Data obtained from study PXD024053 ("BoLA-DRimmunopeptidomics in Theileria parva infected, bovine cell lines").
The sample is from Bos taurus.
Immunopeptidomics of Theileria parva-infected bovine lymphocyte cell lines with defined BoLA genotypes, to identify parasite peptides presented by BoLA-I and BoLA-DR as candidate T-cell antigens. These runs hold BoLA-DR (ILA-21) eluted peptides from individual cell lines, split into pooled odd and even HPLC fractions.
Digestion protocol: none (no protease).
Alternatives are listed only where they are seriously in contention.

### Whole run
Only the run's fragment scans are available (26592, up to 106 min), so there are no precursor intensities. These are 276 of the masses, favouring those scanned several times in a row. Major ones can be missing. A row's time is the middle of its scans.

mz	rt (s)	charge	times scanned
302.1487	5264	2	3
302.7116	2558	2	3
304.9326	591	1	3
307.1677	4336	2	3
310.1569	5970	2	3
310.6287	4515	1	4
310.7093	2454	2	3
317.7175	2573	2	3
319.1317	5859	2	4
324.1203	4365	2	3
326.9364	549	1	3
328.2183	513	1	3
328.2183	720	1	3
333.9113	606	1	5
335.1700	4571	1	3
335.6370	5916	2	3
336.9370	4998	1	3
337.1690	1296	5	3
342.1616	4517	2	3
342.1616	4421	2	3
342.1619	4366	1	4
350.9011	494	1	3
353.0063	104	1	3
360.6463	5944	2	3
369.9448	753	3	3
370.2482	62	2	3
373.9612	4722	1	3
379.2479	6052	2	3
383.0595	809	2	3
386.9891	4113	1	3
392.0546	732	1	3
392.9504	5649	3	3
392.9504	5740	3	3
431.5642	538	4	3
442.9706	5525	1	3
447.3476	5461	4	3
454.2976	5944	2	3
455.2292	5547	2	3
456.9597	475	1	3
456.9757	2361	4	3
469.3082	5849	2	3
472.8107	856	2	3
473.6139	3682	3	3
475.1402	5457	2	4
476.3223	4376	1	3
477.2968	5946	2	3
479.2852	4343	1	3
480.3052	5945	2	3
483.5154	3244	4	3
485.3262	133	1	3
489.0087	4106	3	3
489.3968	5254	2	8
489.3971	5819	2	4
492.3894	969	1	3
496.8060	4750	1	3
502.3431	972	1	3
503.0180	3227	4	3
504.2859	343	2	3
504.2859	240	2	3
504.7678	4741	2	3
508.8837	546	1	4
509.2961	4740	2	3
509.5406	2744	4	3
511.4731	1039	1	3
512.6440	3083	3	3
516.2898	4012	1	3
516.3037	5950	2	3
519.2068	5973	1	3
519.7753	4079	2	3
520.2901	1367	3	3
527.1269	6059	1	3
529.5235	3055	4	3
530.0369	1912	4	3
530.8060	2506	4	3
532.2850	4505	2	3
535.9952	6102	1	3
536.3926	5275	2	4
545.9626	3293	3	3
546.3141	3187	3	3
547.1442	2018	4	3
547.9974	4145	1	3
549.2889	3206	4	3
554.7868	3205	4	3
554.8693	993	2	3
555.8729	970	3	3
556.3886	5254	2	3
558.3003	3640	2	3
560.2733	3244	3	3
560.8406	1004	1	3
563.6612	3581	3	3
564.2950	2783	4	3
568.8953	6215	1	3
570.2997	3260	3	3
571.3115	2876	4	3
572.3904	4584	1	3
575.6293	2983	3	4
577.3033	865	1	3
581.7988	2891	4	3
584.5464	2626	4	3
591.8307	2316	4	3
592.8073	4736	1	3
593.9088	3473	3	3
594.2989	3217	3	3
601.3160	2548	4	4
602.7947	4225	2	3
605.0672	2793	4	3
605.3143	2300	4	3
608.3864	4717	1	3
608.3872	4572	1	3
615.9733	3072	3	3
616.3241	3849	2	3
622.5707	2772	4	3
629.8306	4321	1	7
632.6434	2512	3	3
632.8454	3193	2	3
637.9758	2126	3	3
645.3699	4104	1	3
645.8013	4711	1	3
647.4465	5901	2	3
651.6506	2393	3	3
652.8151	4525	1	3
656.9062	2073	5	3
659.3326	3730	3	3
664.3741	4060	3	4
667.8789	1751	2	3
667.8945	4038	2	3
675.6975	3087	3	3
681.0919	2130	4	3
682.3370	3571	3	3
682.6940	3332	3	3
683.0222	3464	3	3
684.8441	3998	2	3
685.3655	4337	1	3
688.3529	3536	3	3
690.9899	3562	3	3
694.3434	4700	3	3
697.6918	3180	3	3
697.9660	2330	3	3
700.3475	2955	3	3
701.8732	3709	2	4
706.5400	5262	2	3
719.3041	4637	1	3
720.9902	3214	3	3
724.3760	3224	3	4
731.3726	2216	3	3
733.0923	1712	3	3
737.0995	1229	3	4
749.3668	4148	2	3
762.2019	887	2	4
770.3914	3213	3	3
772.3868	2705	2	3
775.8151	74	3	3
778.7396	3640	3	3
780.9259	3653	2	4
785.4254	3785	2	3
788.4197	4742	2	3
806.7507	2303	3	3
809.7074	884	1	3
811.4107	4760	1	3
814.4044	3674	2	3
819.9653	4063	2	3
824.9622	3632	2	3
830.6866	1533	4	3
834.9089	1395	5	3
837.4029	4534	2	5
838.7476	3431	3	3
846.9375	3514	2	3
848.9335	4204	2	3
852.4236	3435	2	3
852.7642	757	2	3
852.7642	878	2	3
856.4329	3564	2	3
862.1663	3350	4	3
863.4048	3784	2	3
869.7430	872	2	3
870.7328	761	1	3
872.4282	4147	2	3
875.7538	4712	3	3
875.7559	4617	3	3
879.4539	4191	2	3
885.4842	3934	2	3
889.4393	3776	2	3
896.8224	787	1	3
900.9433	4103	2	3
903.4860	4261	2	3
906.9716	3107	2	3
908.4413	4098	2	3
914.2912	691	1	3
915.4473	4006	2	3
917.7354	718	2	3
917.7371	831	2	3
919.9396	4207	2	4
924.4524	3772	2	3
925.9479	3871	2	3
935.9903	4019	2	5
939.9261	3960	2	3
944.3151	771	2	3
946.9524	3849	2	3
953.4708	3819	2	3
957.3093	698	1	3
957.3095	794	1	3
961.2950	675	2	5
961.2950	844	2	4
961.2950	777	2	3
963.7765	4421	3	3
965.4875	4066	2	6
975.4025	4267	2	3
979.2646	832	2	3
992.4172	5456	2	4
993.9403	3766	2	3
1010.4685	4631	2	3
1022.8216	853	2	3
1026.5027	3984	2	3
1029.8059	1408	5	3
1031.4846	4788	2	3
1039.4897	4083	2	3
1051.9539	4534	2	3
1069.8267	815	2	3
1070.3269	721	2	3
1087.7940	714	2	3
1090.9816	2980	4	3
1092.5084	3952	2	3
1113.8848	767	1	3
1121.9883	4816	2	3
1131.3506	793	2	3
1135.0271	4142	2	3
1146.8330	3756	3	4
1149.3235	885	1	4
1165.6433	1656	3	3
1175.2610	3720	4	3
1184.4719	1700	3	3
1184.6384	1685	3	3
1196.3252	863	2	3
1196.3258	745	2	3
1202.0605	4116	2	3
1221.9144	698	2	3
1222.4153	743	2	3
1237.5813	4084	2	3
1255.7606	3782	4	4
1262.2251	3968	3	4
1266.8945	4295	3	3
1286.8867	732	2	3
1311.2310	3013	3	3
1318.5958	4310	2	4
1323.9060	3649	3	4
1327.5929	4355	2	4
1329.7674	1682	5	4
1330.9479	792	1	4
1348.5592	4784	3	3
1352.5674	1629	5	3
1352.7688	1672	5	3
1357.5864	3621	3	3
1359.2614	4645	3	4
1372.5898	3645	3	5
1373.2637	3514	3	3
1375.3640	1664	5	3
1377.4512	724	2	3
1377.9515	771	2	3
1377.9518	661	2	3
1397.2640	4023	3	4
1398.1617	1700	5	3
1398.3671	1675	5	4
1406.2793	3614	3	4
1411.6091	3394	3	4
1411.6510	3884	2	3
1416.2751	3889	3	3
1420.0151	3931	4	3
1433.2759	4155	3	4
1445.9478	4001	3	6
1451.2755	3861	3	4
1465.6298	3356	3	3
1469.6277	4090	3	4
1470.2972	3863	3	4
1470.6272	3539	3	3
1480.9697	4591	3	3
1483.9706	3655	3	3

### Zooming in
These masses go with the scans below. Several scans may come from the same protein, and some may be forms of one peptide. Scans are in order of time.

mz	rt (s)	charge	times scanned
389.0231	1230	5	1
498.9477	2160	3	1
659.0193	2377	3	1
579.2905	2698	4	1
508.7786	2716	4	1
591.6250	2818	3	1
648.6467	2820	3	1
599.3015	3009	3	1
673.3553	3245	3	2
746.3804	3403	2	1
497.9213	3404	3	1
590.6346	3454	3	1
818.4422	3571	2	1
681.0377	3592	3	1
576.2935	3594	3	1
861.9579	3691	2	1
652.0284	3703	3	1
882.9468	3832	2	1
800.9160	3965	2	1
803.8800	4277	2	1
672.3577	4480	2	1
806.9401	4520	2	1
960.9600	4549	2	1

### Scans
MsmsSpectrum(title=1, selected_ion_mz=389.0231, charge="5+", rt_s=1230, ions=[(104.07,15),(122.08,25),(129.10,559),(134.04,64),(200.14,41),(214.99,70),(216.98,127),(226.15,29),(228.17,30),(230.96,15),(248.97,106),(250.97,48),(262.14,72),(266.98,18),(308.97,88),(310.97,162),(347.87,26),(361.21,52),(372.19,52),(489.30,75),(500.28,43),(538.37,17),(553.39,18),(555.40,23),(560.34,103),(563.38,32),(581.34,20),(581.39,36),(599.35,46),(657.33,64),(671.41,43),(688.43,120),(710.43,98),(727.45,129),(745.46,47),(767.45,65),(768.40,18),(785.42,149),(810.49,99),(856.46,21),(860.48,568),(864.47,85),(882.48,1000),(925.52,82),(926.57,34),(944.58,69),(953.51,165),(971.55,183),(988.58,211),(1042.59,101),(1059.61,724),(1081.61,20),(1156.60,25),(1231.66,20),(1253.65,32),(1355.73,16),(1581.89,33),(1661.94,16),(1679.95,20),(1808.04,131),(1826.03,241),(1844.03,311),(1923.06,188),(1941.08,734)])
Proposed peptide: PKRKAEGDAKGDKAKVKD 0.99
Peak labels:
| m/z | ion |
|---|---|
| 134.04 | y1 |
| 200.14 | int(KA) |
| 226.15 | b2 |
| 228.17 | int(KV) |
| 262.14 | y2 |
| 361.21 | y3 |
| 372.19 | int(GDAK) |
| 489.30 | y4 |
| 553.39 | a5 |
| 560.34 | y5 |
| 563.38 | b5-H2O |
| 581.39 | b5 |
| 671.41 | y6-NH3 |
| 688.43 | y6 |
| 710.43 | b6 |
| 767.45 | b7 |
| 860.48 | y8 |
| 864.47 | b8-H2O |
| 882.48 | b8 |
| 925.52 | a9 |
| 953.51 | b9 |
| 971.55 | y9-NH3 |
| 988.58 | y9 |
| 1042.59 | y10-NH3 |
| 1059.61 | y10 |
| 1081.61 | b10 |
| 1231.66 | y12 |
| 1253.65 | b12 |
| 1661.94 | b16-H2O |
| 1679.95 | b16 |
| 1808.04 | b17 |
| 1826.03 | y17-H2O |
| 1844.03 | y17 |
| 1941.08 | precursor |

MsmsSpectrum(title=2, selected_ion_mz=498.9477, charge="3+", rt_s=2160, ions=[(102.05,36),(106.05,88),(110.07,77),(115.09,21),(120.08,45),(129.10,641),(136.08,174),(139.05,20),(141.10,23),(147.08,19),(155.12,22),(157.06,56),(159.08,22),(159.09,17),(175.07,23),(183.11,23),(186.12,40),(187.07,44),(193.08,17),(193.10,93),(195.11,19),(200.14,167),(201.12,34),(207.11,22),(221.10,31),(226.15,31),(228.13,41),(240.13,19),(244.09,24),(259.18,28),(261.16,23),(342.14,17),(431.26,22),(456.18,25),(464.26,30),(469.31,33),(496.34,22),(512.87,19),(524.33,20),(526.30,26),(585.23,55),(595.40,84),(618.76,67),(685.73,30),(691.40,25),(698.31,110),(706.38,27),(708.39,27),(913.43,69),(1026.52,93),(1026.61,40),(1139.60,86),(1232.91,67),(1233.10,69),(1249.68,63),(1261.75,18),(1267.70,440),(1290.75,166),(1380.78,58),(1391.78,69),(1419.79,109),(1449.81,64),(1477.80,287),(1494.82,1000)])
Proposed peptide: NIKIISKIENHEG 0.99
Peak labels:
| m/z | ion |
|---|---|
| 102.05 | immonium E |
| 110.07 | immonium H |
| 187.07 | y2-H2O |
| 200.14 | a2 |
| 226.15 | b4-H2O²⁺ |
| 228.13 | b2 |
| 342.14 | y3 |
| 456.18 | y4 |
| 469.31 | b4 |
| 585.23 | y5 |
| 698.31 | y6 |
| 913.43 | y8 |
| 1026.52 | y9 |
| 1139.60 | y10 |
| 1249.68 | y11-H2O |
| 1267.70 | y11 |
| 1290.75 | b11 |
| 1380.78 | y12 |
| 1419.79 | b12 |
| 1494.82 | precursor |

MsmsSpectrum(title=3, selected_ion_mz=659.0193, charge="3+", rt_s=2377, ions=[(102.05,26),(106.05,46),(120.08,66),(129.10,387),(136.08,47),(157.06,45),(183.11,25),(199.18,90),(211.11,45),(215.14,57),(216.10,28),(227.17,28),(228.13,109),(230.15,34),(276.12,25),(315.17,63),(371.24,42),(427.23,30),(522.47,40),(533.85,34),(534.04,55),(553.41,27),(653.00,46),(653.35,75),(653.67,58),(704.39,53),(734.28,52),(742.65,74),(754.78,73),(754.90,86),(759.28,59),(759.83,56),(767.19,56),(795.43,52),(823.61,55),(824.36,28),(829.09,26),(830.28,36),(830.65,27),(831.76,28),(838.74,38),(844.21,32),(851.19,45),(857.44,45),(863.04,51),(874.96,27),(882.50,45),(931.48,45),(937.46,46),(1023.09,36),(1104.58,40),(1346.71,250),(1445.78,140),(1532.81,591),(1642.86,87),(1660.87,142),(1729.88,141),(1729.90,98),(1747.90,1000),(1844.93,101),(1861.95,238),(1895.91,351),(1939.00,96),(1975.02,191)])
Proposed peptide: LNSQSVEITKLQTEKQE 0.99
Peak labels:
| m/z | ion |
|---|---|
| 102.05 | immonium E |
| 211.11 | b2-NH3 |
| 215.14 | int(IT) |
| 216.10 | int(SQ) |
| 228.13 | b2 |
| 230.15 | int(TK) |
| 276.12 | y2 |
| 315.17 | b3 |
| 857.44 | y7-H2O |
| 931.48 | y16²⁺ |
| 1104.58 | y9 |
| 1346.71 | y11 |
| 1445.78 | y12 |
| 1532.81 | y13 |
| 1642.86 | y14-H2O |
| 1660.87 | y14 |
| 1729.90 | y15-H2O |
| 1747.90 | y15 |
| 1844.93 | y16-NH3 |
| 1861.95 | y16 |
| 1975.02 | precursor |

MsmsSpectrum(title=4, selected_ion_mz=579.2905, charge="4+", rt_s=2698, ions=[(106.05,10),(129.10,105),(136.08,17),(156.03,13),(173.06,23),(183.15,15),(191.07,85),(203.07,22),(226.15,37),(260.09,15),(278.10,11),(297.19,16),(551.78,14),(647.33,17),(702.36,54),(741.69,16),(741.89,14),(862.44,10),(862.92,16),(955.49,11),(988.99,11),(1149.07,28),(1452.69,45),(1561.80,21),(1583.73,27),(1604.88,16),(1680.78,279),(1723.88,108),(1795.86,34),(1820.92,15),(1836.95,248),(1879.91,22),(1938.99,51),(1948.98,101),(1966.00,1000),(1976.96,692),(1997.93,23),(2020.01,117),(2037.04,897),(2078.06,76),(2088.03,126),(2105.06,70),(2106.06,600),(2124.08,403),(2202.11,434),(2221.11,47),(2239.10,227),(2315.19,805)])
Proposed peptide: KIENHEGVRRFDEILEASDG 0.90
Peak labels:
| m/z | ion |
|---|---|
| 173.06 | y2-H2O |
| 191.07 | y2 |
| 203.07 | int(SD) |
| 260.09 | y3-H2O |
| 278.10 | y3 |
| 862.44 | b14²⁺ |
| 1723.88 | b14 |
| 1836.95 | b15 |
| 1948.98 | b16-NH3 |
| 1966.00 | b16 |
| 2020.01 | b17-NH3 |
| 2037.04 | b17 |
| 2106.06 | b18-H2O |
| 2124.08 | b18 |
| 2221.11 | b19-H2O |
| 2239.10 | b19 |
Likely interfering peptide: LPKPAKPMSQMRMATPMLMR (4+, m/z 579.56): y5 647.33, y12 1452.69, y13 1583.73, y14 1680.78, y16 1879.91, y17 1976.96, y18 2105.06, y19 2202.11

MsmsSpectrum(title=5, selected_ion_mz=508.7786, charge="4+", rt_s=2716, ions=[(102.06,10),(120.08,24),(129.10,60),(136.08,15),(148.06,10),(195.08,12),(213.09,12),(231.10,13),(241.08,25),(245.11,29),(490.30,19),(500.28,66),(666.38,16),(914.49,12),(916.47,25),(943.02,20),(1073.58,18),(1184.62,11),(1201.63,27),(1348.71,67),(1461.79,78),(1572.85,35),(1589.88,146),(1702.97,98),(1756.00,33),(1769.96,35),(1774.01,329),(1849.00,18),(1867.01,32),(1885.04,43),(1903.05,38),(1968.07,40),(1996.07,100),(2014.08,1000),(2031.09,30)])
Proposed peptide: EEALKIFQKIKDEKSPE 0.99
Peak labels:
| m/z | ion |
|---|---|
| 102.06 | a1 |
| 120.08 | immonium F |
| 148.06 | y1 |
| 231.10 | a2 |
| 241.08 | b2-H2O |
| 245.11 | y2 |
| 666.38 | b6-H2O |
| 943.02 | b16²⁺ |
| 1073.58 | y9 |
| 1184.62 | y10-NH3 |
| 1201.63 | y10 |
| 1348.71 | y11 |
| 1461.79 | y12 |
| 1572.85 | b13 |
| 1589.88 | y13 |
| 1702.97 | y14 |
| 1756.00 | y15-H2O |
| 1769.96 | b15-H2O |
| 1774.01 | y15 |
| 1885.04 | b16 |
| 1903.05 | y16 |

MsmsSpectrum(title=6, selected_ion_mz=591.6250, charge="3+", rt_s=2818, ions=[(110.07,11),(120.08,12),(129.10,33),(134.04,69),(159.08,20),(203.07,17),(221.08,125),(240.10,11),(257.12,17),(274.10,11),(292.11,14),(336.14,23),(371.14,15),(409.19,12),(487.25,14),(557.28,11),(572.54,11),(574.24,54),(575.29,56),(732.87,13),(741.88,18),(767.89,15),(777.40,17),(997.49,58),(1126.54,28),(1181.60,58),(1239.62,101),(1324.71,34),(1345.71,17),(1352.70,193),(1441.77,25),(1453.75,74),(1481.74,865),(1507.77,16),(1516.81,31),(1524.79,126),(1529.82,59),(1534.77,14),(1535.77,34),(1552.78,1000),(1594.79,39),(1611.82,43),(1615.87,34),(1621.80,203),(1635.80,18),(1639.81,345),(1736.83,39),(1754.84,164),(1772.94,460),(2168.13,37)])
Proposed peptide: HEGVRRFDEILEASD 0.99
Peak labels:
| m/z | ion |
|---|---|
| 110.07 | immonium H |
| 120.08 | immonium F |
| 134.04 | y1 |
| 159.08 | int(AS) |
| 203.07 | y2-H2O |
| 221.08 | y2 |
| 274.10 | y3-H2O |
| 292.11 | y3 |
| 732.87 | b12-NH3²⁺ |
| 767.89 | b13-H2O²⁺ |
| 997.49 | b8 |
| 1126.54 | b9 |
| 1239.62 | b10 |
| 1324.71 | a11 |
| 1352.70 | b11 |
| 1453.75 | a12 |
| 1481.74 | b12 |
| 1524.79 | a13 |
| 1534.77 | b13-H2O |
| 1535.77 | b13-NH3 |
| 1552.78 | b13 |
| 1611.82 | a14 |
| 1621.80 | b14-H2O |
| 1635.80 | y14 |
| 1639.81 | b14 |

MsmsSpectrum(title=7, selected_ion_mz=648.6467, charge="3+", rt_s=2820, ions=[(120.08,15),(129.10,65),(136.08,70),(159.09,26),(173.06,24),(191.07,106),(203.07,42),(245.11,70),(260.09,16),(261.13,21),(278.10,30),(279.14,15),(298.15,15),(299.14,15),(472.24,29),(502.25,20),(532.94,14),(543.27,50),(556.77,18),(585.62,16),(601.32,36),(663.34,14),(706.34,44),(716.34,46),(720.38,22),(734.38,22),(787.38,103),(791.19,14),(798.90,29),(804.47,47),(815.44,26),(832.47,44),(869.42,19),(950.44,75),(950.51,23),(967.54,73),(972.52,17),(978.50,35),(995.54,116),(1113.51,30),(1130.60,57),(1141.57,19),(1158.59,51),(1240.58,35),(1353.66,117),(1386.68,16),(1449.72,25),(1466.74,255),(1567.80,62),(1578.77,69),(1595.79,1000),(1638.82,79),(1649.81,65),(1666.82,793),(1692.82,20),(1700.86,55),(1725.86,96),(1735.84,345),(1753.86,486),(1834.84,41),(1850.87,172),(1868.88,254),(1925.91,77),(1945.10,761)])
Against scan 4, this peptide measures about 370.21 Da lighter. The peaks in common include scan 4's y2 and y3. Moved by the same mass: that scan's b14 to 1353.66 (b11 here), b15 to 1466.74 (b12 here), b16 to 1595.79 (b13 here), b17 to 1666.82 (b14 here), b18 to 1753.86 (b15 here).
Proposed peptide: NHEGVRRFDEILEASDG 0.98
Peak labels:
| m/z | ion |
|---|---|
| 120.08 | immonium F |
| 173.06 | y2-H2O |
| 191.07 | y2 |
| 203.07 | int(SD) |
| 260.09 | y3-H2O |
| 278.10 | y3 |
| 978.50 | b8-H2O |
| 1240.58 | b10 |
| 1353.66 | b11 |
| 1449.72 | b12-NH3 |
| 1466.74 | b12 |
| 1567.80 | a13 |
| 1578.77 | b13-NH3 |
| 1595.79 | b13 |
| 1638.82 | a14 |
| 1649.81 | b14-NH3 |
| 1666.82 | b14 |
| 1692.82 | y15 |
| 1725.86 | a15 |
| 1735.84 | b15-H2O |
| 1753.86 | b15 |
| 1850.87 | b16-H2O |
| 1868.88 | b16 |
Likely interfering peptide: WKKEFIYYADVKEPE (3+, m/z 649.00): y2 245.11, y4 502.25, y5 601.32, y6 716.34, y7 787.38, b6 832.47, y8 950.44, b7 995.54, y9 1113.51, b8 1158.59, b13 1700.86

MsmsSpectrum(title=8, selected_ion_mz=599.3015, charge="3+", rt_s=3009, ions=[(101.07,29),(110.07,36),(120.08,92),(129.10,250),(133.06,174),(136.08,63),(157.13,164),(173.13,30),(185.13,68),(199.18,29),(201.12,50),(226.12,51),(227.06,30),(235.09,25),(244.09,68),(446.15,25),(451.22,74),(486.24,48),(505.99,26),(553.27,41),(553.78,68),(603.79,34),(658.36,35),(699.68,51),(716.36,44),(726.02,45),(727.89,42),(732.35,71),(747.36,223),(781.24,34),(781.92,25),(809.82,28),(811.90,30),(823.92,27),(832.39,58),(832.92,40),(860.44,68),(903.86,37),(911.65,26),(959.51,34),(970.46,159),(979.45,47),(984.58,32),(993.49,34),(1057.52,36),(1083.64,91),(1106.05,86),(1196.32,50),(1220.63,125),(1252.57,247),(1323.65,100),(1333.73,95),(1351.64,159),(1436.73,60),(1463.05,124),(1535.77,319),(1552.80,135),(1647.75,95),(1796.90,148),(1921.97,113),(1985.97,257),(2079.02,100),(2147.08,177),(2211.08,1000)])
Proposed peptide: ISNKMEEFKILSDQN 0.98
Peak labels:
| m/z | ion |
|---|---|
| 101.07 | immonium Q |
| 120.08 | immonium F |
| 133.06 | y1 |
| 173.13 | a2 |
| 201.12 | b2 |
| 244.09 | y2-NH3 |
| 446.15 | y4-NH3 |
| 658.36 | b11-H2O²⁺ |
| 832.39 | b7 |
| 979.45 | b8 |
| 1220.63 | b10 |
| 1333.73 | b11 |
| 1535.77 | b13 |

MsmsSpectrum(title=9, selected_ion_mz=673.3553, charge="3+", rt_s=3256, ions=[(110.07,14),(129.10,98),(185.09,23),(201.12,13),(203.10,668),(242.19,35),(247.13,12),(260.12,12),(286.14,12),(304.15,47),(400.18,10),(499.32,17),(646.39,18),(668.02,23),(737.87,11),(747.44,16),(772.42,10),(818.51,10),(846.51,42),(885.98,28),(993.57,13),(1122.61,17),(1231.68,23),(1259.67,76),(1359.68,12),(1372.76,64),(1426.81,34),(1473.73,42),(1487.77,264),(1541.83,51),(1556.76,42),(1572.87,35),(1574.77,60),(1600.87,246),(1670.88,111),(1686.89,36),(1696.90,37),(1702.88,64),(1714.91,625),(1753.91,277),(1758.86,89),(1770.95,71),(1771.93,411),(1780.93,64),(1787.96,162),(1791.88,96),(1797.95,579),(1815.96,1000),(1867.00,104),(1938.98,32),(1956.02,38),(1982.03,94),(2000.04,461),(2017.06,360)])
Proposed peptide: LKKEFTVFEHIDINTPS 0.90
Peak labels:
| m/z | ion |
|---|---|
| 110.07 | immonium H |
| 185.09 | y2-H2O |
| 201.12 | int(TV) |
| 203.10 | y2 |
| 242.19 | b2 |
| 286.14 | y3-H2O |
| 304.15 | y3 |
| 400.18 | y4-H2O |
| 499.32 | b4 |
| 646.39 | b5 |
| 747.44 | b6 |
| 818.51 | a7 |
| 846.51 | b7 |
| 993.57 | b8 |
| 1122.61 | b9 |
| 1231.68 | a10 |
| 1259.67 | b10 |
| 1372.76 | b11 |
| 1487.77 | b12 |
| 1572.87 | a13 |
| 1600.87 | b13 |
| 1696.90 | b14-H2O |
| 1714.91 | b14 |
| 1758.86 | y15-H2O |
| 1787.96 | a15 |
| 1797.95 | b15-H2O |
| 1815.96 | b15 |

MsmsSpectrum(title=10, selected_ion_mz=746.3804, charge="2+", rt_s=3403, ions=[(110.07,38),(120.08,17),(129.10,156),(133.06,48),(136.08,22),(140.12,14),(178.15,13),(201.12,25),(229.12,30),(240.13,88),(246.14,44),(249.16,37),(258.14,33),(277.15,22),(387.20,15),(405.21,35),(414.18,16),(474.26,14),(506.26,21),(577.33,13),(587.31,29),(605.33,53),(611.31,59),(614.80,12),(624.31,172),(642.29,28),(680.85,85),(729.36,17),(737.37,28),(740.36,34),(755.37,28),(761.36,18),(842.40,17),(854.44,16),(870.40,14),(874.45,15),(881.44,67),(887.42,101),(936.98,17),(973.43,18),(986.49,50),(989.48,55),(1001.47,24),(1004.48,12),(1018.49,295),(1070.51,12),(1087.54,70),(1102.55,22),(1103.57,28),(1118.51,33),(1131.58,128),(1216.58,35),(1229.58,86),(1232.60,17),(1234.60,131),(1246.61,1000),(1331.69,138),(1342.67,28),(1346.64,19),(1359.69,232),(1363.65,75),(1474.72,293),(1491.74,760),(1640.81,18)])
Proposed peptide: KEFTVFEHIDIN 0.99
Peak labels:
| m/z | ion |
|---|---|
| 110.07 | immonium H |
| 120.08 | immonium F |
| 133.06 | y1 |
| 201.12 | int(TV) |
| 229.12 | y2-NH3 |
| 240.13 | b2-H2O |
| 246.14 | y2 |
| 258.14 | b2 |
| 387.20 | b3-H2O |
| 405.21 | b3 |
| 414.18 | int(FEH) |
| 474.26 | y4 |
| 506.26 | b4 |
| 577.33 | a5 |
| 587.31 | b5-H2O |
| 605.33 | b5 |
| 611.31 | y5 |
| 614.80 | b10-H2O²⁺ |
| 737.37 | precursor-H2O²⁺ |
| 740.36 | y6 |
| 870.40 | y7-NH3 |
| 881.44 | b7 |
| 887.42 | y7 |
| 986.49 | y8 |
| 1001.47 | b8-NH3 |
| 1018.49 | b8 |
| 1070.51 | y9-NH3 |
| 1087.54 | y9 |
| 1131.58 | b9 |
| 1229.58 | b10-NH3 |
| 1234.60 | y10 |
| 1246.61 | b10 |
| 1331.69 | a11 |
| 1342.67 | b11-NH3 |
| 1359.69 | b11 |
| 1363.65 | y11 |
| 1491.74 | precursor |

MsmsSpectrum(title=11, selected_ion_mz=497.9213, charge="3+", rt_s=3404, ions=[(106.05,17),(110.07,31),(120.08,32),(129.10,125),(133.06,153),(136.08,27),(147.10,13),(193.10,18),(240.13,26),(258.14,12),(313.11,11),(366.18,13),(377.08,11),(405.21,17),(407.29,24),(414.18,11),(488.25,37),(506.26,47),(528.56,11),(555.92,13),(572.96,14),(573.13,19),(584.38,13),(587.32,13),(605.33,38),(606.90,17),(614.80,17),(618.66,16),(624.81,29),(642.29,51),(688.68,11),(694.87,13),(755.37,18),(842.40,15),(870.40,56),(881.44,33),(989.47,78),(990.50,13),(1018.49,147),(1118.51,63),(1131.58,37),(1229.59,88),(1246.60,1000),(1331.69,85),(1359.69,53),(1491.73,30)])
Same neutral mass as scan 10, at another charge and at about the same time. The peaks in common include scan 10's b4, b5, b7, b8, b9, b10, b11 and y1.
Proposed peptide: KEFTVFEHIDIN 0.99
Peak labels:
| m/z | ion |
|---|---|
| 110.07 | immonium H |
| 120.08 | immonium F |
| 133.06 | y1 |
| 240.13 | b2-H2O |
| 258.14 | b2 |
| 366.18 | int(HID) |
| 405.21 | b3 |
| 414.18 | int(FEH) |
| 488.25 | b4-H2O |
| 506.26 | b4 |
| 587.32 | b5-H2O |
| 605.33 | b5 |
| 614.80 | b10-H2O²⁺ |
| 870.40 | y7-NH3 |
| 881.44 | b7 |
| 990.50 | a8 |
| 1018.49 | b8 |
| 1131.58 | b9 |
| 1229.59 | b10-NH3 |
| 1246.60 | b10 |
| 1331.69 | a11 |
| 1359.69 | b11 |

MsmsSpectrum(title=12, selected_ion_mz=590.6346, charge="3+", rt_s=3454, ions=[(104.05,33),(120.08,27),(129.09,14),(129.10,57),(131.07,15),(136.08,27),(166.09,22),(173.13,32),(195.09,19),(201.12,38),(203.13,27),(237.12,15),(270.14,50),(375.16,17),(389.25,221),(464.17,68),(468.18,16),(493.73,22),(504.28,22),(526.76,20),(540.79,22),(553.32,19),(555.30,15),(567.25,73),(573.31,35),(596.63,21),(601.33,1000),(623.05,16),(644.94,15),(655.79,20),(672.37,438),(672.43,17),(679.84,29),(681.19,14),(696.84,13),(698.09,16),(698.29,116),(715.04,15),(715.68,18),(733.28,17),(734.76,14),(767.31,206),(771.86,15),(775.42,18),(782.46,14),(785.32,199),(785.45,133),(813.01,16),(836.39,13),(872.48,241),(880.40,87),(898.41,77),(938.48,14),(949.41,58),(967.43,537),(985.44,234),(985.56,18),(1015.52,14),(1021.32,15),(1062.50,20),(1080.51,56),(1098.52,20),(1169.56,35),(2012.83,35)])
Proposed peptide: GHTGDVMSLSLAPDTRL 0.99
Peak labels:
| m/z | ion |
|---|---|
| 104.05 | immonium M |
| 173.13 | int(SL-CO) |
| 195.09 | b2 |
| 201.12 | int(SL) |
| 389.25 | y3 |
| 468.18 | b5 |
| 504.28 | y4 |
| 567.25 | b6 |
| 601.33 | y5 |
| 672.37 | y6 |
| 698.29 | b7 |
| 767.31 | b8-H2O |
| 785.32 | b8 |
| 785.45 | y7 |
| 872.48 | y8 |
| 880.40 | b9-H2O |
| 898.41 | b9 |
| 967.43 | b10-H2O |
| 985.44 | b10 |
| 985.56 | y9 |
| 1080.51 | b11-H2O |
| 1098.52 | b11 |
| 1169.56 | b12 |

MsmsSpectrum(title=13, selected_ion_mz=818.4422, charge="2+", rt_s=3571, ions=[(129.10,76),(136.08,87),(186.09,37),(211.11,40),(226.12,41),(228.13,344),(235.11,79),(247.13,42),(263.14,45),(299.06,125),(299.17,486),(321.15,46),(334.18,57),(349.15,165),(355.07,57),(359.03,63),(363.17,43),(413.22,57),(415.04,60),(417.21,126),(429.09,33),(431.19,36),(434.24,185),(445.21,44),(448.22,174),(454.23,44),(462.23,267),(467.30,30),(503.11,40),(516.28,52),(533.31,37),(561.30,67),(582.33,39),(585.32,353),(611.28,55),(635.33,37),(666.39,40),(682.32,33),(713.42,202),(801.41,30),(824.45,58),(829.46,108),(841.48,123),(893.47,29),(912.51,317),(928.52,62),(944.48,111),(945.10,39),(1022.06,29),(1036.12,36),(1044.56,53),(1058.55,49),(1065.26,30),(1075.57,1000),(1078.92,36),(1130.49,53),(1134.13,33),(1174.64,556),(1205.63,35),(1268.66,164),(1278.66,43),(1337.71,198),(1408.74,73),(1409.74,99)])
Proposed peptide: INAYVYAQKPQLDI 0.99
Peak labels:
| m/z | ion |
|---|---|
| 136.08 | immonium Y |
| 186.09 | int(NA) |
| 211.11 | b2-NH3 |
| 226.12 | int(PQ) |
| 228.13 | b2 |
| 235.11 | int(AY) |
| 247.13 | y2 |
| 263.14 | int(YV) |
| 299.17 | b3 |
| 334.18 | int(AYV) |
| 349.15 | int(NAY) |
| 363.17 | int(YAQ) |
| 434.24 | a4 |
| 445.21 | b4-NH3 |
| 448.22 | int(NAYV) |
| 454.23 | int(PQLD) |
| 462.23 | b4 |
| 467.30 | int(KPQL) |
| 533.31 | a5 |
| 561.30 | b5 |
| 585.32 | y5 |
| 713.42 | y6 |
| 824.45 | y7-NH3 |
| 841.48 | y7 |
| 912.51 | y8 |
| 1058.55 | y9-NH3 |
| 1075.57 | y9 |
| 1174.64 | y10 |
| 1337.71 | y11 |
| 1408.74 | y12 |
| 1409.74 | y12 iso1 |

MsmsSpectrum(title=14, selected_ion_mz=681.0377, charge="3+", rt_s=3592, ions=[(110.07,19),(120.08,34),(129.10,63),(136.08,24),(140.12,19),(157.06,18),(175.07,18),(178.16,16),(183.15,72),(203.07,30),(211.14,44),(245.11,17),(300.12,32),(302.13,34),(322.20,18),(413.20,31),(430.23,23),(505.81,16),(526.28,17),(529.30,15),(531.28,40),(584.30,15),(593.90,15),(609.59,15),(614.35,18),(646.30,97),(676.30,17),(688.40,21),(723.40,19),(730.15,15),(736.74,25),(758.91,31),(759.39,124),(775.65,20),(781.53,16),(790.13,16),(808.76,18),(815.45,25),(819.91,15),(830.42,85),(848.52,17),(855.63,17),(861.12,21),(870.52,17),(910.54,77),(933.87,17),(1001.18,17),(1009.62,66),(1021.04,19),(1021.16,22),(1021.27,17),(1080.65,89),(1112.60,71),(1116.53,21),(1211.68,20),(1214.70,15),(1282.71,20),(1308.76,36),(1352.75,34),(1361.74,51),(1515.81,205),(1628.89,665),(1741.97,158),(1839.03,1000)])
Proposed peptide: SDPILYRPVAVALDTKGPE 0.99
Peak labels:
| m/z | ion |
|---|---|
| 136.08 | immonium Y |
| 175.07 | a2 |
| 183.15 | int(PI-CO) |
| 203.07 | b2 |
| 211.14 | int(PI) |
| 245.11 | y2 |
| 300.12 | b3 |
| 302.13 | y3 |
| 413.20 | b4 |
| 430.23 | y4 |
| 526.28 | b5 |
| 531.28 | y5 |
| 646.30 | y6 |
| 759.39 | y7 |
| 830.42 | y8 |
| 1112.60 | b10 |
| 1211.68 | b11 |
| 1282.71 | b12 |
| 1352.75 | y13 |
| 1515.81 | y14 |
| 1628.89 | y15 |
| 1741.97 | y16 |
| 1839.03 | y17 |

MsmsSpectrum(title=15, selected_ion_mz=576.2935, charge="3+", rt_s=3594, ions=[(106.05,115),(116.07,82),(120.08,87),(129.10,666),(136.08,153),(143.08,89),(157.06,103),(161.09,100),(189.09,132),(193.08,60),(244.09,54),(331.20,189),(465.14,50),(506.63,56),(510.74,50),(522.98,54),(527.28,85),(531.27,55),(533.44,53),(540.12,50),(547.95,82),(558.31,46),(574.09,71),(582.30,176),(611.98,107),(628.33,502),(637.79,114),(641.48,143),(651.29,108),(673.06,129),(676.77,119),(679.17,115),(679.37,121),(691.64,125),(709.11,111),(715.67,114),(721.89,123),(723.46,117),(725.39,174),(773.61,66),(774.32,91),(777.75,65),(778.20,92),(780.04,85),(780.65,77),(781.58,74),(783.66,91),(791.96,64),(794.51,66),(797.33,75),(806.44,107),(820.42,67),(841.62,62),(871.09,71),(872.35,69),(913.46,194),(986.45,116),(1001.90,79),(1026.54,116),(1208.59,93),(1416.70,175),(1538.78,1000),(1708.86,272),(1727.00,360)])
Proposed peptide: STDFLHLGDLPAEPSK 0.99
Peak labels:
| m/z | ion |
|---|---|
| 120.08 | immonium F |
| 129.10 | y1-H2O |
| 161.09 | a2 |
| 189.09 | b2 |
| 331.20 | y3 |
| 531.27 | y5 |
| 582.30 | y11²⁺ |
| 628.33 | y6 |
| 820.42 | y15²⁺ |
| 913.46 | y9 |
| 986.45 | b9 |
| 1026.54 | y10 |
| 1538.78 | y14 |

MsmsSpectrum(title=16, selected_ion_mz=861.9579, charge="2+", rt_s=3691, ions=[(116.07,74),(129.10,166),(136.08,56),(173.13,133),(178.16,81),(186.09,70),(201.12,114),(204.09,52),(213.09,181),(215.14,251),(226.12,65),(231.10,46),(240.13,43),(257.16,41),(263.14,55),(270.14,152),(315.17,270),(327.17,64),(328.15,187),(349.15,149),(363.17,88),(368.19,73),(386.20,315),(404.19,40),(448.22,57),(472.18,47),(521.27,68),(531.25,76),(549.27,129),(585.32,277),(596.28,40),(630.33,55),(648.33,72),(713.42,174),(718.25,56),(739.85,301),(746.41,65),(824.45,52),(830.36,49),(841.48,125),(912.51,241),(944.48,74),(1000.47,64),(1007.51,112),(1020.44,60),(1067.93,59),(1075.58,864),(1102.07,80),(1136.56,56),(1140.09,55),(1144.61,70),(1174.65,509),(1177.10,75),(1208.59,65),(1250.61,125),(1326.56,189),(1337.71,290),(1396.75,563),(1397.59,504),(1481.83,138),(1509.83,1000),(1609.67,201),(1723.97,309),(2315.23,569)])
Relative to scan 13, the neutral mass is about 87.03 Da heavier. The peaks in common include that scan's y5, y6, y7, y8, y9, y10 and y11. Shifted by that mass: that scan's b2 to 315.17 (b3 here), b3 to 386.20 (b4 here), b4 to 549.27 (b5 here), b5 to 648.33 (b6 here).
Proposed peptide: SINAYVYAQKPQLDI 0.99
Peak labels:
| m/z | ion |
|---|---|
| 136.08 | immonium Y |
| 173.13 | a2 |
| 201.12 | b2 |
| 315.17 | b3 |
| 349.15 | int(NAY) |
| 363.17 | int(YAQ) |
| 368.19 | b4-H2O |
| 386.20 | b4 |
| 448.22 | int(NAYV) |
| 521.27 | a5 |
| 531.25 | b5-H2O |
| 549.27 | b5 |
| 585.32 | y5 |
| 630.33 | b6-H2O |
| 648.33 | b6 |
| 713.42 | y6 |
| 824.45 | y7-NH3 |
| 841.48 | y7 |
| 912.51 | y8 |
| 1075.58 | y9 |
| 1174.65 | y10 |
| 1337.71 | y11 |

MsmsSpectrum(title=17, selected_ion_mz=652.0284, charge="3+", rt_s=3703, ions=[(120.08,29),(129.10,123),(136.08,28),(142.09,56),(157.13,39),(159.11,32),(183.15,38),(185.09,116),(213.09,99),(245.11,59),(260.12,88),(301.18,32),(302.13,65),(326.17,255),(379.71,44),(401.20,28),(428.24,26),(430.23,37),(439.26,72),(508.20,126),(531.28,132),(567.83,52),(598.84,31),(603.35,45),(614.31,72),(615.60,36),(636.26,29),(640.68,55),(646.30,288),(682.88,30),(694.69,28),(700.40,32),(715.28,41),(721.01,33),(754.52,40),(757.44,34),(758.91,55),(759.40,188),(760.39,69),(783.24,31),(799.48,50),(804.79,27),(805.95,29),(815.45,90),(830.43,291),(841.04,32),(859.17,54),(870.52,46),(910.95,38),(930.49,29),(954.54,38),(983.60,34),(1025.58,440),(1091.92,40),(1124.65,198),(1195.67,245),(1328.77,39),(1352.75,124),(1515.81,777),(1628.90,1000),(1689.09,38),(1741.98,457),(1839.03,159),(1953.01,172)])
Compared with scan 14, the neutral mass is about 87.03 Da lighter. The peaks in common include scan 14's y5, y6, y8, y13, y14, y15, y16 and y17. Shifted by that mass: scan 14's b3 to 213.09 (b2 here), b4 to 326.17 (b3 here), b5 to 439.26 (b4 here), b10 to 1025.58 (b9 here), b11 to 1124.65 (b10 here).
Proposed peptide: DPILYRPVAVALDTKGPE 0.99
Peak labels:
| m/z | ion |
|---|---|
| 136.08 | immonium Y |
| 185.09 | a2 |
| 213.09 | b2 |
| 245.11 | y2 |
| 302.13 | y3 |
| 326.17 | b3 |
| 379.71 | b6²⁺ |
| 401.20 | int(ALDT) |
| 428.24 | b7²⁺ |
| 430.23 | y4 |
| 439.26 | b4 |
| 531.28 | y5 |
| 646.30 | y6 |
| 805.95 | y15-H2O²⁺ |
| 830.43 | y8 |
| 954.54 | b8 |
| 1025.58 | b9 |
| 1124.65 | b10 |
| 1195.67 | b11 |
| 1352.75 | y13 |
| 1515.81 | y14 |
| 1628.90 | y15 |
| 1741.98 | y16 |
| 1839.03 | y17 |

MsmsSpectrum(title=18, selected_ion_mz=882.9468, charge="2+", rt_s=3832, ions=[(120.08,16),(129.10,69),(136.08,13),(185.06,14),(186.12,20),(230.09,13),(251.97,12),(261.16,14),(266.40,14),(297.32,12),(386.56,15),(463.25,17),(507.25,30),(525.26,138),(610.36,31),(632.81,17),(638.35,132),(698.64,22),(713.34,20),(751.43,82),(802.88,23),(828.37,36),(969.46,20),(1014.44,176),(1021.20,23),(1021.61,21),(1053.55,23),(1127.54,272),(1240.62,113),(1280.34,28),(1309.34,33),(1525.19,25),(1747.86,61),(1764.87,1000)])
Proposed peptide: (pyro)-QDGKLIIWDSYTTNK 0.99
Peak labels:
| m/z | ion |
|---|---|
| 129.10 | y1-H2O |
| 136.08 | immonium Y |
| 186.12 | int(GK) |
| 261.16 | y2 |
| 463.25 | y4 |
| 507.25 | b5-H2O |
| 525.26 | b5 |
| 610.36 | a6 |
| 638.35 | b6 |
| 713.34 | y6 |
| 751.43 | b7 |
| 828.37 | y7 |
| 1014.44 | y8 |
| 1127.54 | y9 |
| 1240.62 | y10 |
| 1764.87 | precursor |

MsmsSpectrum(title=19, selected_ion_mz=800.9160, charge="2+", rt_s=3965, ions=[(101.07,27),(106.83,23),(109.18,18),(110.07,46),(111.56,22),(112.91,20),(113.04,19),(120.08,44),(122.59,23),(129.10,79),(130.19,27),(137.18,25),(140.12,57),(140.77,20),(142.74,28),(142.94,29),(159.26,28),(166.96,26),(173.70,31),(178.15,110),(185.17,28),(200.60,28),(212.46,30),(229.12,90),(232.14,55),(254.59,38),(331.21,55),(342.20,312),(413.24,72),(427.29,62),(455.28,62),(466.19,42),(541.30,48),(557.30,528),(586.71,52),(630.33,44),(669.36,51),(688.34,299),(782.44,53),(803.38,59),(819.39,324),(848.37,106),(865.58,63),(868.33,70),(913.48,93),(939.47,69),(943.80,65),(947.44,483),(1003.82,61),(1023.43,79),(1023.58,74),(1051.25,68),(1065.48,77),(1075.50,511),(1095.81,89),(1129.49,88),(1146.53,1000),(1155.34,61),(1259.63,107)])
Proposed peptide: LDLIAQQMMPEVRG 0.99
Peak labels:
| m/z | ion |
|---|---|
| 101.07 | immonium Q |
| 229.12 | b2 |
| 232.14 | y2 |
| 331.21 | y3 |
| 342.20 | b3 |
| 413.24 | int(DLIA) |
| 427.29 | a4 |
| 455.28 | b4 |
| 557.30 | y5 |
| 688.34 | y6 |
| 782.44 | b7 |
| 819.39 | y7 |
| 913.48 | b8 |
| 947.44 | y8 |
| 1075.50 | y9 |
| 1146.53 | y10 |
| 1259.63 | y11 |

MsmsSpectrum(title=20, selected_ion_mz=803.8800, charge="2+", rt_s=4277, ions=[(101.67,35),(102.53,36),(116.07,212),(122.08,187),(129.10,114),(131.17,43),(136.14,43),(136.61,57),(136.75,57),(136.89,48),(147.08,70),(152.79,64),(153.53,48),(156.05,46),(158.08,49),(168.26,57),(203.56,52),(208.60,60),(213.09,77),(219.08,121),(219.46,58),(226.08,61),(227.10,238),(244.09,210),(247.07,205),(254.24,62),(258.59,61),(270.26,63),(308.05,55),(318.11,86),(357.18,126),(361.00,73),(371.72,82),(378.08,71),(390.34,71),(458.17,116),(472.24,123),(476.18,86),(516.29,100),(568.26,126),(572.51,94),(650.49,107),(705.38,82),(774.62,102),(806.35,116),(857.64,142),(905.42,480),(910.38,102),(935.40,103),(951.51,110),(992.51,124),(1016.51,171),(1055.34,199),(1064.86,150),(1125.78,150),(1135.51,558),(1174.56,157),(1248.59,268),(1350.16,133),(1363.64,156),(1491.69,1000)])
Proposed peptide: DMASAMKAVTELNEP 0.99
Peak labels:
| m/z | ion |
|---|---|
| 116.07 | y1 |
| 219.08 | a2 |
| 226.08 | int(NE-H2O) |
| 227.10 | y2-H2O |
| 244.09 | int(NE) |
| 247.07 | b2 |
| 318.11 | b3 |
| 357.18 | int(ELN) |
| 458.17 | b5-H2O |
| 472.24 | y4 |
| 476.18 | b5 |
| 568.26 | b11²⁺ |
| 806.35 | b8 |
| 905.42 | b9 |
| 1135.51 | b11 |
| 1248.59 | b12 |
| 1491.69 | b14 |

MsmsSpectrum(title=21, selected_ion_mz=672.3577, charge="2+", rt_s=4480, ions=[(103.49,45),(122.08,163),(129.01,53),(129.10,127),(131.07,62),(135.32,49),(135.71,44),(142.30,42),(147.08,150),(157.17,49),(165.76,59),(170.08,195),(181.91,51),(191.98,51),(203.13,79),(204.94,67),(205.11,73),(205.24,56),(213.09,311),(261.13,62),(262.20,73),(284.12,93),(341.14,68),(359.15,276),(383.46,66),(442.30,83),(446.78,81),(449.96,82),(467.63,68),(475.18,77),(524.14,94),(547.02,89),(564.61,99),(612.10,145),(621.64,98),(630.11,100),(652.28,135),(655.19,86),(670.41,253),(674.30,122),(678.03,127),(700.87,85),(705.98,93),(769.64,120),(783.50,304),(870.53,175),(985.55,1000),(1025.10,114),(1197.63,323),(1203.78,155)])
Proposed peptide: KSLLDIISDPDAG 0.99
Peak labels:
| m/z | ion |
|---|---|
| 147.08 | y2 |
| 213.09 | int(DP) |
| 284.12 | int(PDA) |
| 341.14 | y4-H2O |
| 359.15 | y4 |
| 442.30 | b4 |
| 670.41 | b6 |
| 674.30 | y7 |
| 783.50 | b7 |
| 870.53 | b8 |
| 985.55 | b9 |
| 1197.63 | b11 |

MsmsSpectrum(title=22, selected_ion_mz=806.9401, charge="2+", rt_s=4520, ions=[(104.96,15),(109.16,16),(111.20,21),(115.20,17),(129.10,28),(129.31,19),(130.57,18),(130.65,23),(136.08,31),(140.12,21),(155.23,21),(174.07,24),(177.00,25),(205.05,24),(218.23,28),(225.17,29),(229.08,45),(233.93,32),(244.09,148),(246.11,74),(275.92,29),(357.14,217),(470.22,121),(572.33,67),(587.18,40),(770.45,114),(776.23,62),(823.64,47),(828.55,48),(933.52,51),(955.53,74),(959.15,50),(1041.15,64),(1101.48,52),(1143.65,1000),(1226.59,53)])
Proposed peptide: (ac)-ADQIPLYPVRSAAAV 0.90
Peak labels:
| m/z | ion |
|---|---|
| 136.08 | immonium Y |
| 229.08 | b2 |
| 244.09 | int(DQ) |
| 357.14 | b3 |
| 470.22 | b4 |
| 572.33 | y11²⁺ |
| 770.45 | y8 |
| 933.52 | y9 |
| 1143.65 | y11 |

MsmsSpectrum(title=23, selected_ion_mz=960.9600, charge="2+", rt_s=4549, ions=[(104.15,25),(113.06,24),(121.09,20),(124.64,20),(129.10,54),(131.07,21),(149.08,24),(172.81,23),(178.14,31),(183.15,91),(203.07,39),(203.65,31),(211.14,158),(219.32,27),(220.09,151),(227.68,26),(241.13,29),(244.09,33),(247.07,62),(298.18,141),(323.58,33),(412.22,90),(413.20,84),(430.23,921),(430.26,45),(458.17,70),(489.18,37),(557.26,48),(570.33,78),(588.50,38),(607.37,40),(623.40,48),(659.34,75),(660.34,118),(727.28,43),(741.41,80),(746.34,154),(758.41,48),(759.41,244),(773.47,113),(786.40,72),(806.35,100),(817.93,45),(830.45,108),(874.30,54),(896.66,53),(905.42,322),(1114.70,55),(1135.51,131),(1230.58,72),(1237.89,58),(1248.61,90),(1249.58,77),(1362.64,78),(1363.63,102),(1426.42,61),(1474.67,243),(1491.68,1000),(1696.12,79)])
Compared with scan 20, the neutral mass is about 314.16 Da heavier. Shared peaks include scan 20's b2, b8, b9, b11, b12 and b14. Moved by the same mass: scan 20's y1 to 430.23 (y4 here), y4 to 786.40 (y7 here).
Proposed peptide: DMASAMKAVTELNEPLSN 0.90
Peak labels:
| m/z | ion |
|---|---|
| 183.15 | int(PL-CO) |
| 203.07 | y2-NH3 |
| 211.14 | int(PL) |
| 220.09 | y2 |
| 244.09 | int(NE) |
| 247.07 | b2 |
| 298.18 | int(PLS) |
| 412.22 | y4-H2O |
| 413.20 | y4-NH3 |
| 430.23 | y4 |
| 458.17 | b5-H2O |
| 746.34 | b14²⁺ |
| 786.40 | y7 |
| 806.35 | b8 |
| 905.42 | b9 |
| 1135.51 | b11 |
| 1230.58 | b12-H2O |
| 1248.61 | b12 |
| 1362.64 | b13 |
| 1363.63 | b13 iso1 |
| 1474.67 | b14-NH3 |
| 1491.68 | b14 |

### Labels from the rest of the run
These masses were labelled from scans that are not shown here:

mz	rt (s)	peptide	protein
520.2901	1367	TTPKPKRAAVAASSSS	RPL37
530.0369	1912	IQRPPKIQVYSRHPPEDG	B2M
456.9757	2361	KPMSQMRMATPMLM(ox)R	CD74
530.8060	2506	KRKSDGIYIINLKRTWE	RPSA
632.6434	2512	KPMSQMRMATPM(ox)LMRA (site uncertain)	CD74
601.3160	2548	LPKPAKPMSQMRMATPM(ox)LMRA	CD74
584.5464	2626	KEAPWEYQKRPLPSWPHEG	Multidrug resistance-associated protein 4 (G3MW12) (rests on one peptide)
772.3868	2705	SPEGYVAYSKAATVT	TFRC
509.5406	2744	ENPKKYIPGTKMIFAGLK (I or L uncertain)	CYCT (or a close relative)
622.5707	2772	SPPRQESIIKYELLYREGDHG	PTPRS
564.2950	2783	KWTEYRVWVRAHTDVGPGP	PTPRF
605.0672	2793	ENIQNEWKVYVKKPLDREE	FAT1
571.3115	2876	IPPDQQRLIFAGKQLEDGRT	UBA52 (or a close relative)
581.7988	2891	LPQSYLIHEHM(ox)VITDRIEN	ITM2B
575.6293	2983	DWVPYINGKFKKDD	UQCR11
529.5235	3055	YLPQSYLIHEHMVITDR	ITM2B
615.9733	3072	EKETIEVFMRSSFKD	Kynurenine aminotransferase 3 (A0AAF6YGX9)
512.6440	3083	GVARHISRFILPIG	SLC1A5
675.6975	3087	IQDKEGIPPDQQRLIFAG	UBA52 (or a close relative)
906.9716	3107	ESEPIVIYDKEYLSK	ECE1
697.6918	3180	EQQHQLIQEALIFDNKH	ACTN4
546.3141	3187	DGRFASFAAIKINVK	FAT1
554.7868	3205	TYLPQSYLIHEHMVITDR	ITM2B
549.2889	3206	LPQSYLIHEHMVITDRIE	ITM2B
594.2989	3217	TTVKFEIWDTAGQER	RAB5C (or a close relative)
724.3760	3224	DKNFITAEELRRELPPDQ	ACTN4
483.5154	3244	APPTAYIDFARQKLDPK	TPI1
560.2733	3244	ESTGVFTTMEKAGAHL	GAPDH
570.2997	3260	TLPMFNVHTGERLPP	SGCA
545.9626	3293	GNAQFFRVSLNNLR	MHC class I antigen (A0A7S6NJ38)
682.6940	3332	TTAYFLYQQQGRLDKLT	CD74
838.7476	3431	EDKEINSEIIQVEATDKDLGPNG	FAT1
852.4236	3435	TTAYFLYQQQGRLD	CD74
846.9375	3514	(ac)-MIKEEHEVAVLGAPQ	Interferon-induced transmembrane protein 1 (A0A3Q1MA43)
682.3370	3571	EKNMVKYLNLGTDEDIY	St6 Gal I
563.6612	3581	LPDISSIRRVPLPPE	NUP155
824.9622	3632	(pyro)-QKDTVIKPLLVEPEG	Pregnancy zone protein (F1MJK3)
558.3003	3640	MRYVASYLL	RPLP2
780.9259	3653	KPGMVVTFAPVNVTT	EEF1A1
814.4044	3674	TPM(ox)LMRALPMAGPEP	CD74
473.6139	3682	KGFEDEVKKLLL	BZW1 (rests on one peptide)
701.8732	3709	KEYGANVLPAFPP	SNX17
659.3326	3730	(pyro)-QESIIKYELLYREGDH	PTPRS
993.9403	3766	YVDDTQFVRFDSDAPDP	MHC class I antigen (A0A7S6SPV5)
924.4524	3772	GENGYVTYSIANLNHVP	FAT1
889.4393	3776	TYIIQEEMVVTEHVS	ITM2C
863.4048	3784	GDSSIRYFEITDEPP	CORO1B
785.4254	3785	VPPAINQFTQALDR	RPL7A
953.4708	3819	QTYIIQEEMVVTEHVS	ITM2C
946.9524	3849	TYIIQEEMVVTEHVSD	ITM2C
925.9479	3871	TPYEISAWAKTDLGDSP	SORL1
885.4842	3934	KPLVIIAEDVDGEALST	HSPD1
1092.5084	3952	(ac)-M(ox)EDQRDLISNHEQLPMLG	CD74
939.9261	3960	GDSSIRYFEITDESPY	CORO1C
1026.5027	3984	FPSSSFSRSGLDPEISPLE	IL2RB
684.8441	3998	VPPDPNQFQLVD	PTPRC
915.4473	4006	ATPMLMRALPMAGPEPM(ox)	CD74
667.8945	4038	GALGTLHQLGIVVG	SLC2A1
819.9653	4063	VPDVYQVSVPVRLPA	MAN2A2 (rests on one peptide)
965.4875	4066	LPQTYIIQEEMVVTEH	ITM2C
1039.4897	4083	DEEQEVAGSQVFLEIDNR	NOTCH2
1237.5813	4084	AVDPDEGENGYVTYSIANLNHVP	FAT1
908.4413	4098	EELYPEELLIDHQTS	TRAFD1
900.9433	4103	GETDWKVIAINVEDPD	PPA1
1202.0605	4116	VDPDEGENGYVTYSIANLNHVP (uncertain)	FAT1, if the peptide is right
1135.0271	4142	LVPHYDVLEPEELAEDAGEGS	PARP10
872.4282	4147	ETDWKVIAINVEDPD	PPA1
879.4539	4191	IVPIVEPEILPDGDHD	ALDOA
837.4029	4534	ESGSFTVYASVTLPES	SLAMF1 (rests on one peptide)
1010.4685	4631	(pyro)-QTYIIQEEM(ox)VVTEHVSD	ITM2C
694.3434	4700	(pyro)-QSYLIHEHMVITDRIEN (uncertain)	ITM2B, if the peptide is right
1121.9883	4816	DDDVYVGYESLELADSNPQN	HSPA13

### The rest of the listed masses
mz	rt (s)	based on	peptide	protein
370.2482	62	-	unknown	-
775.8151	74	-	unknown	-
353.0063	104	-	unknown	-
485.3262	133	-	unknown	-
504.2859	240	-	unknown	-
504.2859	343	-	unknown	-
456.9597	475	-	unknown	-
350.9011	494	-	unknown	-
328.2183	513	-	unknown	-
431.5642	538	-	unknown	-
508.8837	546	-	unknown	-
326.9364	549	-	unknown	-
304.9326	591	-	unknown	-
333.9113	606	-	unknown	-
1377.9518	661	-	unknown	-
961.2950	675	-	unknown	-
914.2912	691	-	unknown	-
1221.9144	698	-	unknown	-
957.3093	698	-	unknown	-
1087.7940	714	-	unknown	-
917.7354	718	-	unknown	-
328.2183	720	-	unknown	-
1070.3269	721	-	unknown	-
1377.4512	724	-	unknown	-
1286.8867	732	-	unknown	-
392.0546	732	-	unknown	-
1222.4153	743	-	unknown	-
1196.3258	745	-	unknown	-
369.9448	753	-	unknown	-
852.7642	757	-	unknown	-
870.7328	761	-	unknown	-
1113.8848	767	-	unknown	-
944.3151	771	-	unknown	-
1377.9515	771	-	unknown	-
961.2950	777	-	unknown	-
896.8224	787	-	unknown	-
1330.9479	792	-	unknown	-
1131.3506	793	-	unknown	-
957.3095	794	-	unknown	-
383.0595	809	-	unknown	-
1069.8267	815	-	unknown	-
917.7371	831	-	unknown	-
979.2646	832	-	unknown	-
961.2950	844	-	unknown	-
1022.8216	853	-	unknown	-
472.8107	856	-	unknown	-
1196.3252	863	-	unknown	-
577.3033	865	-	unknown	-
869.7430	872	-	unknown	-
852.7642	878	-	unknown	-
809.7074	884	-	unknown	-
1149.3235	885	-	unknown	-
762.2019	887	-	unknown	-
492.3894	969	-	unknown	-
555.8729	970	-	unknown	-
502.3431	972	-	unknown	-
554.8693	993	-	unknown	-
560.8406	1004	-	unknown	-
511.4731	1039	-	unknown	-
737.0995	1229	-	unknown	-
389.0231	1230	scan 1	PKRKAEGDAKGDKAKVKD	Non-histone chromosomal protein HMG-17 (G3MY00)
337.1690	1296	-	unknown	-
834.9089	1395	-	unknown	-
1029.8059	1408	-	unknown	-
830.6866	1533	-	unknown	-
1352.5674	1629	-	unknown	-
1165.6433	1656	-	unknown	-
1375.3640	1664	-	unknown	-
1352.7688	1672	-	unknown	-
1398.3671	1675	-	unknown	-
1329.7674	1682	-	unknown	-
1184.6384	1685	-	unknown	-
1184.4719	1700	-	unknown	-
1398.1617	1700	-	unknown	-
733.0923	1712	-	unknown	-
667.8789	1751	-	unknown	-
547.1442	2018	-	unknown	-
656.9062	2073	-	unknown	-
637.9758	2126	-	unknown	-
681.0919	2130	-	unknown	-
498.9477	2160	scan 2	NIKIISKIENHEG	PKM2
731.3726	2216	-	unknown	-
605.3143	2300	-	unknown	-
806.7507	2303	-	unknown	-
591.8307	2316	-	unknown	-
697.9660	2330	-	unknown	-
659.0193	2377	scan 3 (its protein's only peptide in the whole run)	LNSQSVEITKLQTEKQE	USO1 (rests on one peptide)
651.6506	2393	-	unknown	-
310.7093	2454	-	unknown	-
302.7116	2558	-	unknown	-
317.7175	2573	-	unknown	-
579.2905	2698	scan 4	KIENHEGVRRFDEILEASDG	PKM2
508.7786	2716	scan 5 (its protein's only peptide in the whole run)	EEALKIFQKIKDEKSPE	CKAP5 (rests on one peptide)
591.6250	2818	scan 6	HEGVRRFDEILEASD	PKM2
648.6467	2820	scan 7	NHEGVRRFDEILEASDG	PKM2
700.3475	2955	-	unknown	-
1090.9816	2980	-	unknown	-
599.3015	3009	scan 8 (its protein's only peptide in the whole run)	ISNKMEEFKILSDQN	KTN1 (rests on one peptide)
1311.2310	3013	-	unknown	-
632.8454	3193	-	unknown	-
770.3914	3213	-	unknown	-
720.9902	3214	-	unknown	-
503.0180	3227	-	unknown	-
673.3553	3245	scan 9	LKKEFTVFEHIDINTPS	ARRDC3
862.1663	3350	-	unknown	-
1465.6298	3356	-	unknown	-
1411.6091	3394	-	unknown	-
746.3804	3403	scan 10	KEFTVFEHIDIN	ARRDC3
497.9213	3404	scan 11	KEFTVFEHIDIN	ARRDC3
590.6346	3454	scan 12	GHTGDVMSLSLAPDTRL	GNB1
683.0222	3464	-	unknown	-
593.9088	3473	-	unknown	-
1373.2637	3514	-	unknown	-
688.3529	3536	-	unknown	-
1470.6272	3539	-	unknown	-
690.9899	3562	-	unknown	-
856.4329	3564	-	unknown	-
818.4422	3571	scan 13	INAYVYAQKPQLDI	ATP9B
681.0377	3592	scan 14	SDPILYRPVAVALDTKGPE	PKM2
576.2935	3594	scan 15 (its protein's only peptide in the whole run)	STDFLHLGDLPAEPSK	GAK (rests on one peptide)
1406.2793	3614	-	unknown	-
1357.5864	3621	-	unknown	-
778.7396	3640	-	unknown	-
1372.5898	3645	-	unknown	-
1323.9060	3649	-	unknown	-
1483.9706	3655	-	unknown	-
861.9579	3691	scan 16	SINAYVYAQKPQLDI	ATP9B
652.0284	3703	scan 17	DPILYRPVAVALDTKGPE	PKM2
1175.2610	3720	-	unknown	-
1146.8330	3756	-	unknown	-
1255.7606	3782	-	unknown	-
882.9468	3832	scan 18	(pyro)-QDGKLIIWDSYTTNK	GNB1 (or a close relative)
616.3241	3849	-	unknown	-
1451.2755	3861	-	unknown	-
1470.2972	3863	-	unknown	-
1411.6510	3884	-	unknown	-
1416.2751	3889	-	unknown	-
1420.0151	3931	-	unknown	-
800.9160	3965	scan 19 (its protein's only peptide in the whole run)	LDLIAQQMMPEVRG	ATP6V1E1 (rests on one peptide)
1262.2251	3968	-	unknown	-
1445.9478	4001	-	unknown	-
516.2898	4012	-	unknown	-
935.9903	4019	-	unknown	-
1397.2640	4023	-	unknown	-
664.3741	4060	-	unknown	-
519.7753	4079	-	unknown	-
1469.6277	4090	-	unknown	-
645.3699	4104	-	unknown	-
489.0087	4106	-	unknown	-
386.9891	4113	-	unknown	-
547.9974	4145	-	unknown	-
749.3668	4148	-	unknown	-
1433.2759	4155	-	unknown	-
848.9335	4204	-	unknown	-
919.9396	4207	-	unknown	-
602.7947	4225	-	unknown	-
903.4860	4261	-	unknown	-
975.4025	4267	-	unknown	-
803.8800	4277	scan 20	DMASAMKAVTELNEP	YWHAH
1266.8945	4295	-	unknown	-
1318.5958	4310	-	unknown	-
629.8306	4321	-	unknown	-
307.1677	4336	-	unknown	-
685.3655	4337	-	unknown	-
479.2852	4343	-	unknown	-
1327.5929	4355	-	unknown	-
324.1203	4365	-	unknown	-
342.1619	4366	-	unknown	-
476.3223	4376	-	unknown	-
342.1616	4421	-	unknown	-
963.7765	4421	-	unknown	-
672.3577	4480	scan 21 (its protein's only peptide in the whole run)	KSLLDIISDPDAG	SCFD1 (rests on one peptide)
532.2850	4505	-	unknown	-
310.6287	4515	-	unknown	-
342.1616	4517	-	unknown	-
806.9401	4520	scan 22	(ac)-ADQIPLYPVRSAAAV	ATP9B
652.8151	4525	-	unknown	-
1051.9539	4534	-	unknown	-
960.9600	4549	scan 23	DMASAMKAVTELNEPLSN	YWHAH
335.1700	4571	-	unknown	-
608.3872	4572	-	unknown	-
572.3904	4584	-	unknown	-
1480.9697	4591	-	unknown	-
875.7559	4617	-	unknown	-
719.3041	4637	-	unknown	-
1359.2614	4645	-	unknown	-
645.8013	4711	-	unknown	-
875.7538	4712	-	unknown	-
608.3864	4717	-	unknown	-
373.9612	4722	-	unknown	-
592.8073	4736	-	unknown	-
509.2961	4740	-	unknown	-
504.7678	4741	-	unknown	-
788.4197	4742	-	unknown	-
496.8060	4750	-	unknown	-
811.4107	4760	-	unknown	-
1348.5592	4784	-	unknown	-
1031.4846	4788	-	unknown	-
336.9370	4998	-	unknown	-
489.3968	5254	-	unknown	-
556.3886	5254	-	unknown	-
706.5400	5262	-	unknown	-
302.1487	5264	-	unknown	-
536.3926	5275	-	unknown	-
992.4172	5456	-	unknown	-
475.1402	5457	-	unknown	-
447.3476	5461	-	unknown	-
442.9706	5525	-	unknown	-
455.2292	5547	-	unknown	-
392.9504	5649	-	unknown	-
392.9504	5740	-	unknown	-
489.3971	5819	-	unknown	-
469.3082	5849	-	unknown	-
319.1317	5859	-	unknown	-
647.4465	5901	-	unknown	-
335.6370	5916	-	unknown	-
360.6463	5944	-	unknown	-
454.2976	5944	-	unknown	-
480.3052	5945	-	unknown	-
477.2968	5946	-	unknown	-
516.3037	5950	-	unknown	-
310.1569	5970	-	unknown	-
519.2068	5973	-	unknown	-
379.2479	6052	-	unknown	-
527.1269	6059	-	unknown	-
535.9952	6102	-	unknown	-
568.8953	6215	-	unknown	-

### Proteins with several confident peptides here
- Scans 2, 4, 6, 7, 14 and 17: 6 peptides of Pyruvate kinase (PKM2, Q3ZC87). These scans cover residues 134-152 and 298-323 of its 565 residues.
- Scans 9, 10 and 11: 2 peptides of Arrestin domain-containing protein 3 (ARRDC3, Q0VCA2). These scans cover residues 152-168 of its 414 residues.
- Scans 12 and 18: 2 peptides of Guanine nucleotide-binding protein G(I)/G(S)/G(T) subunit beta-1 (GNB1, P62871). These scans cover residues 75-89 and 182-198 of its 340 residues. 1 of the peptides could also come from a close relative.
- Scans 13, 16 and 22: 3 peptides of Probable phospholipid-transporting ATPase IIB (ATP9B, A1A4J6). These scans cover residues 2-16 and 296-310 of its 1136 residues.
- Scans 20 and 23: 2 peptides of 14-3-3 protein eta (YWHAH, P68509). These scans cover residues 22-39 of its 246 residues.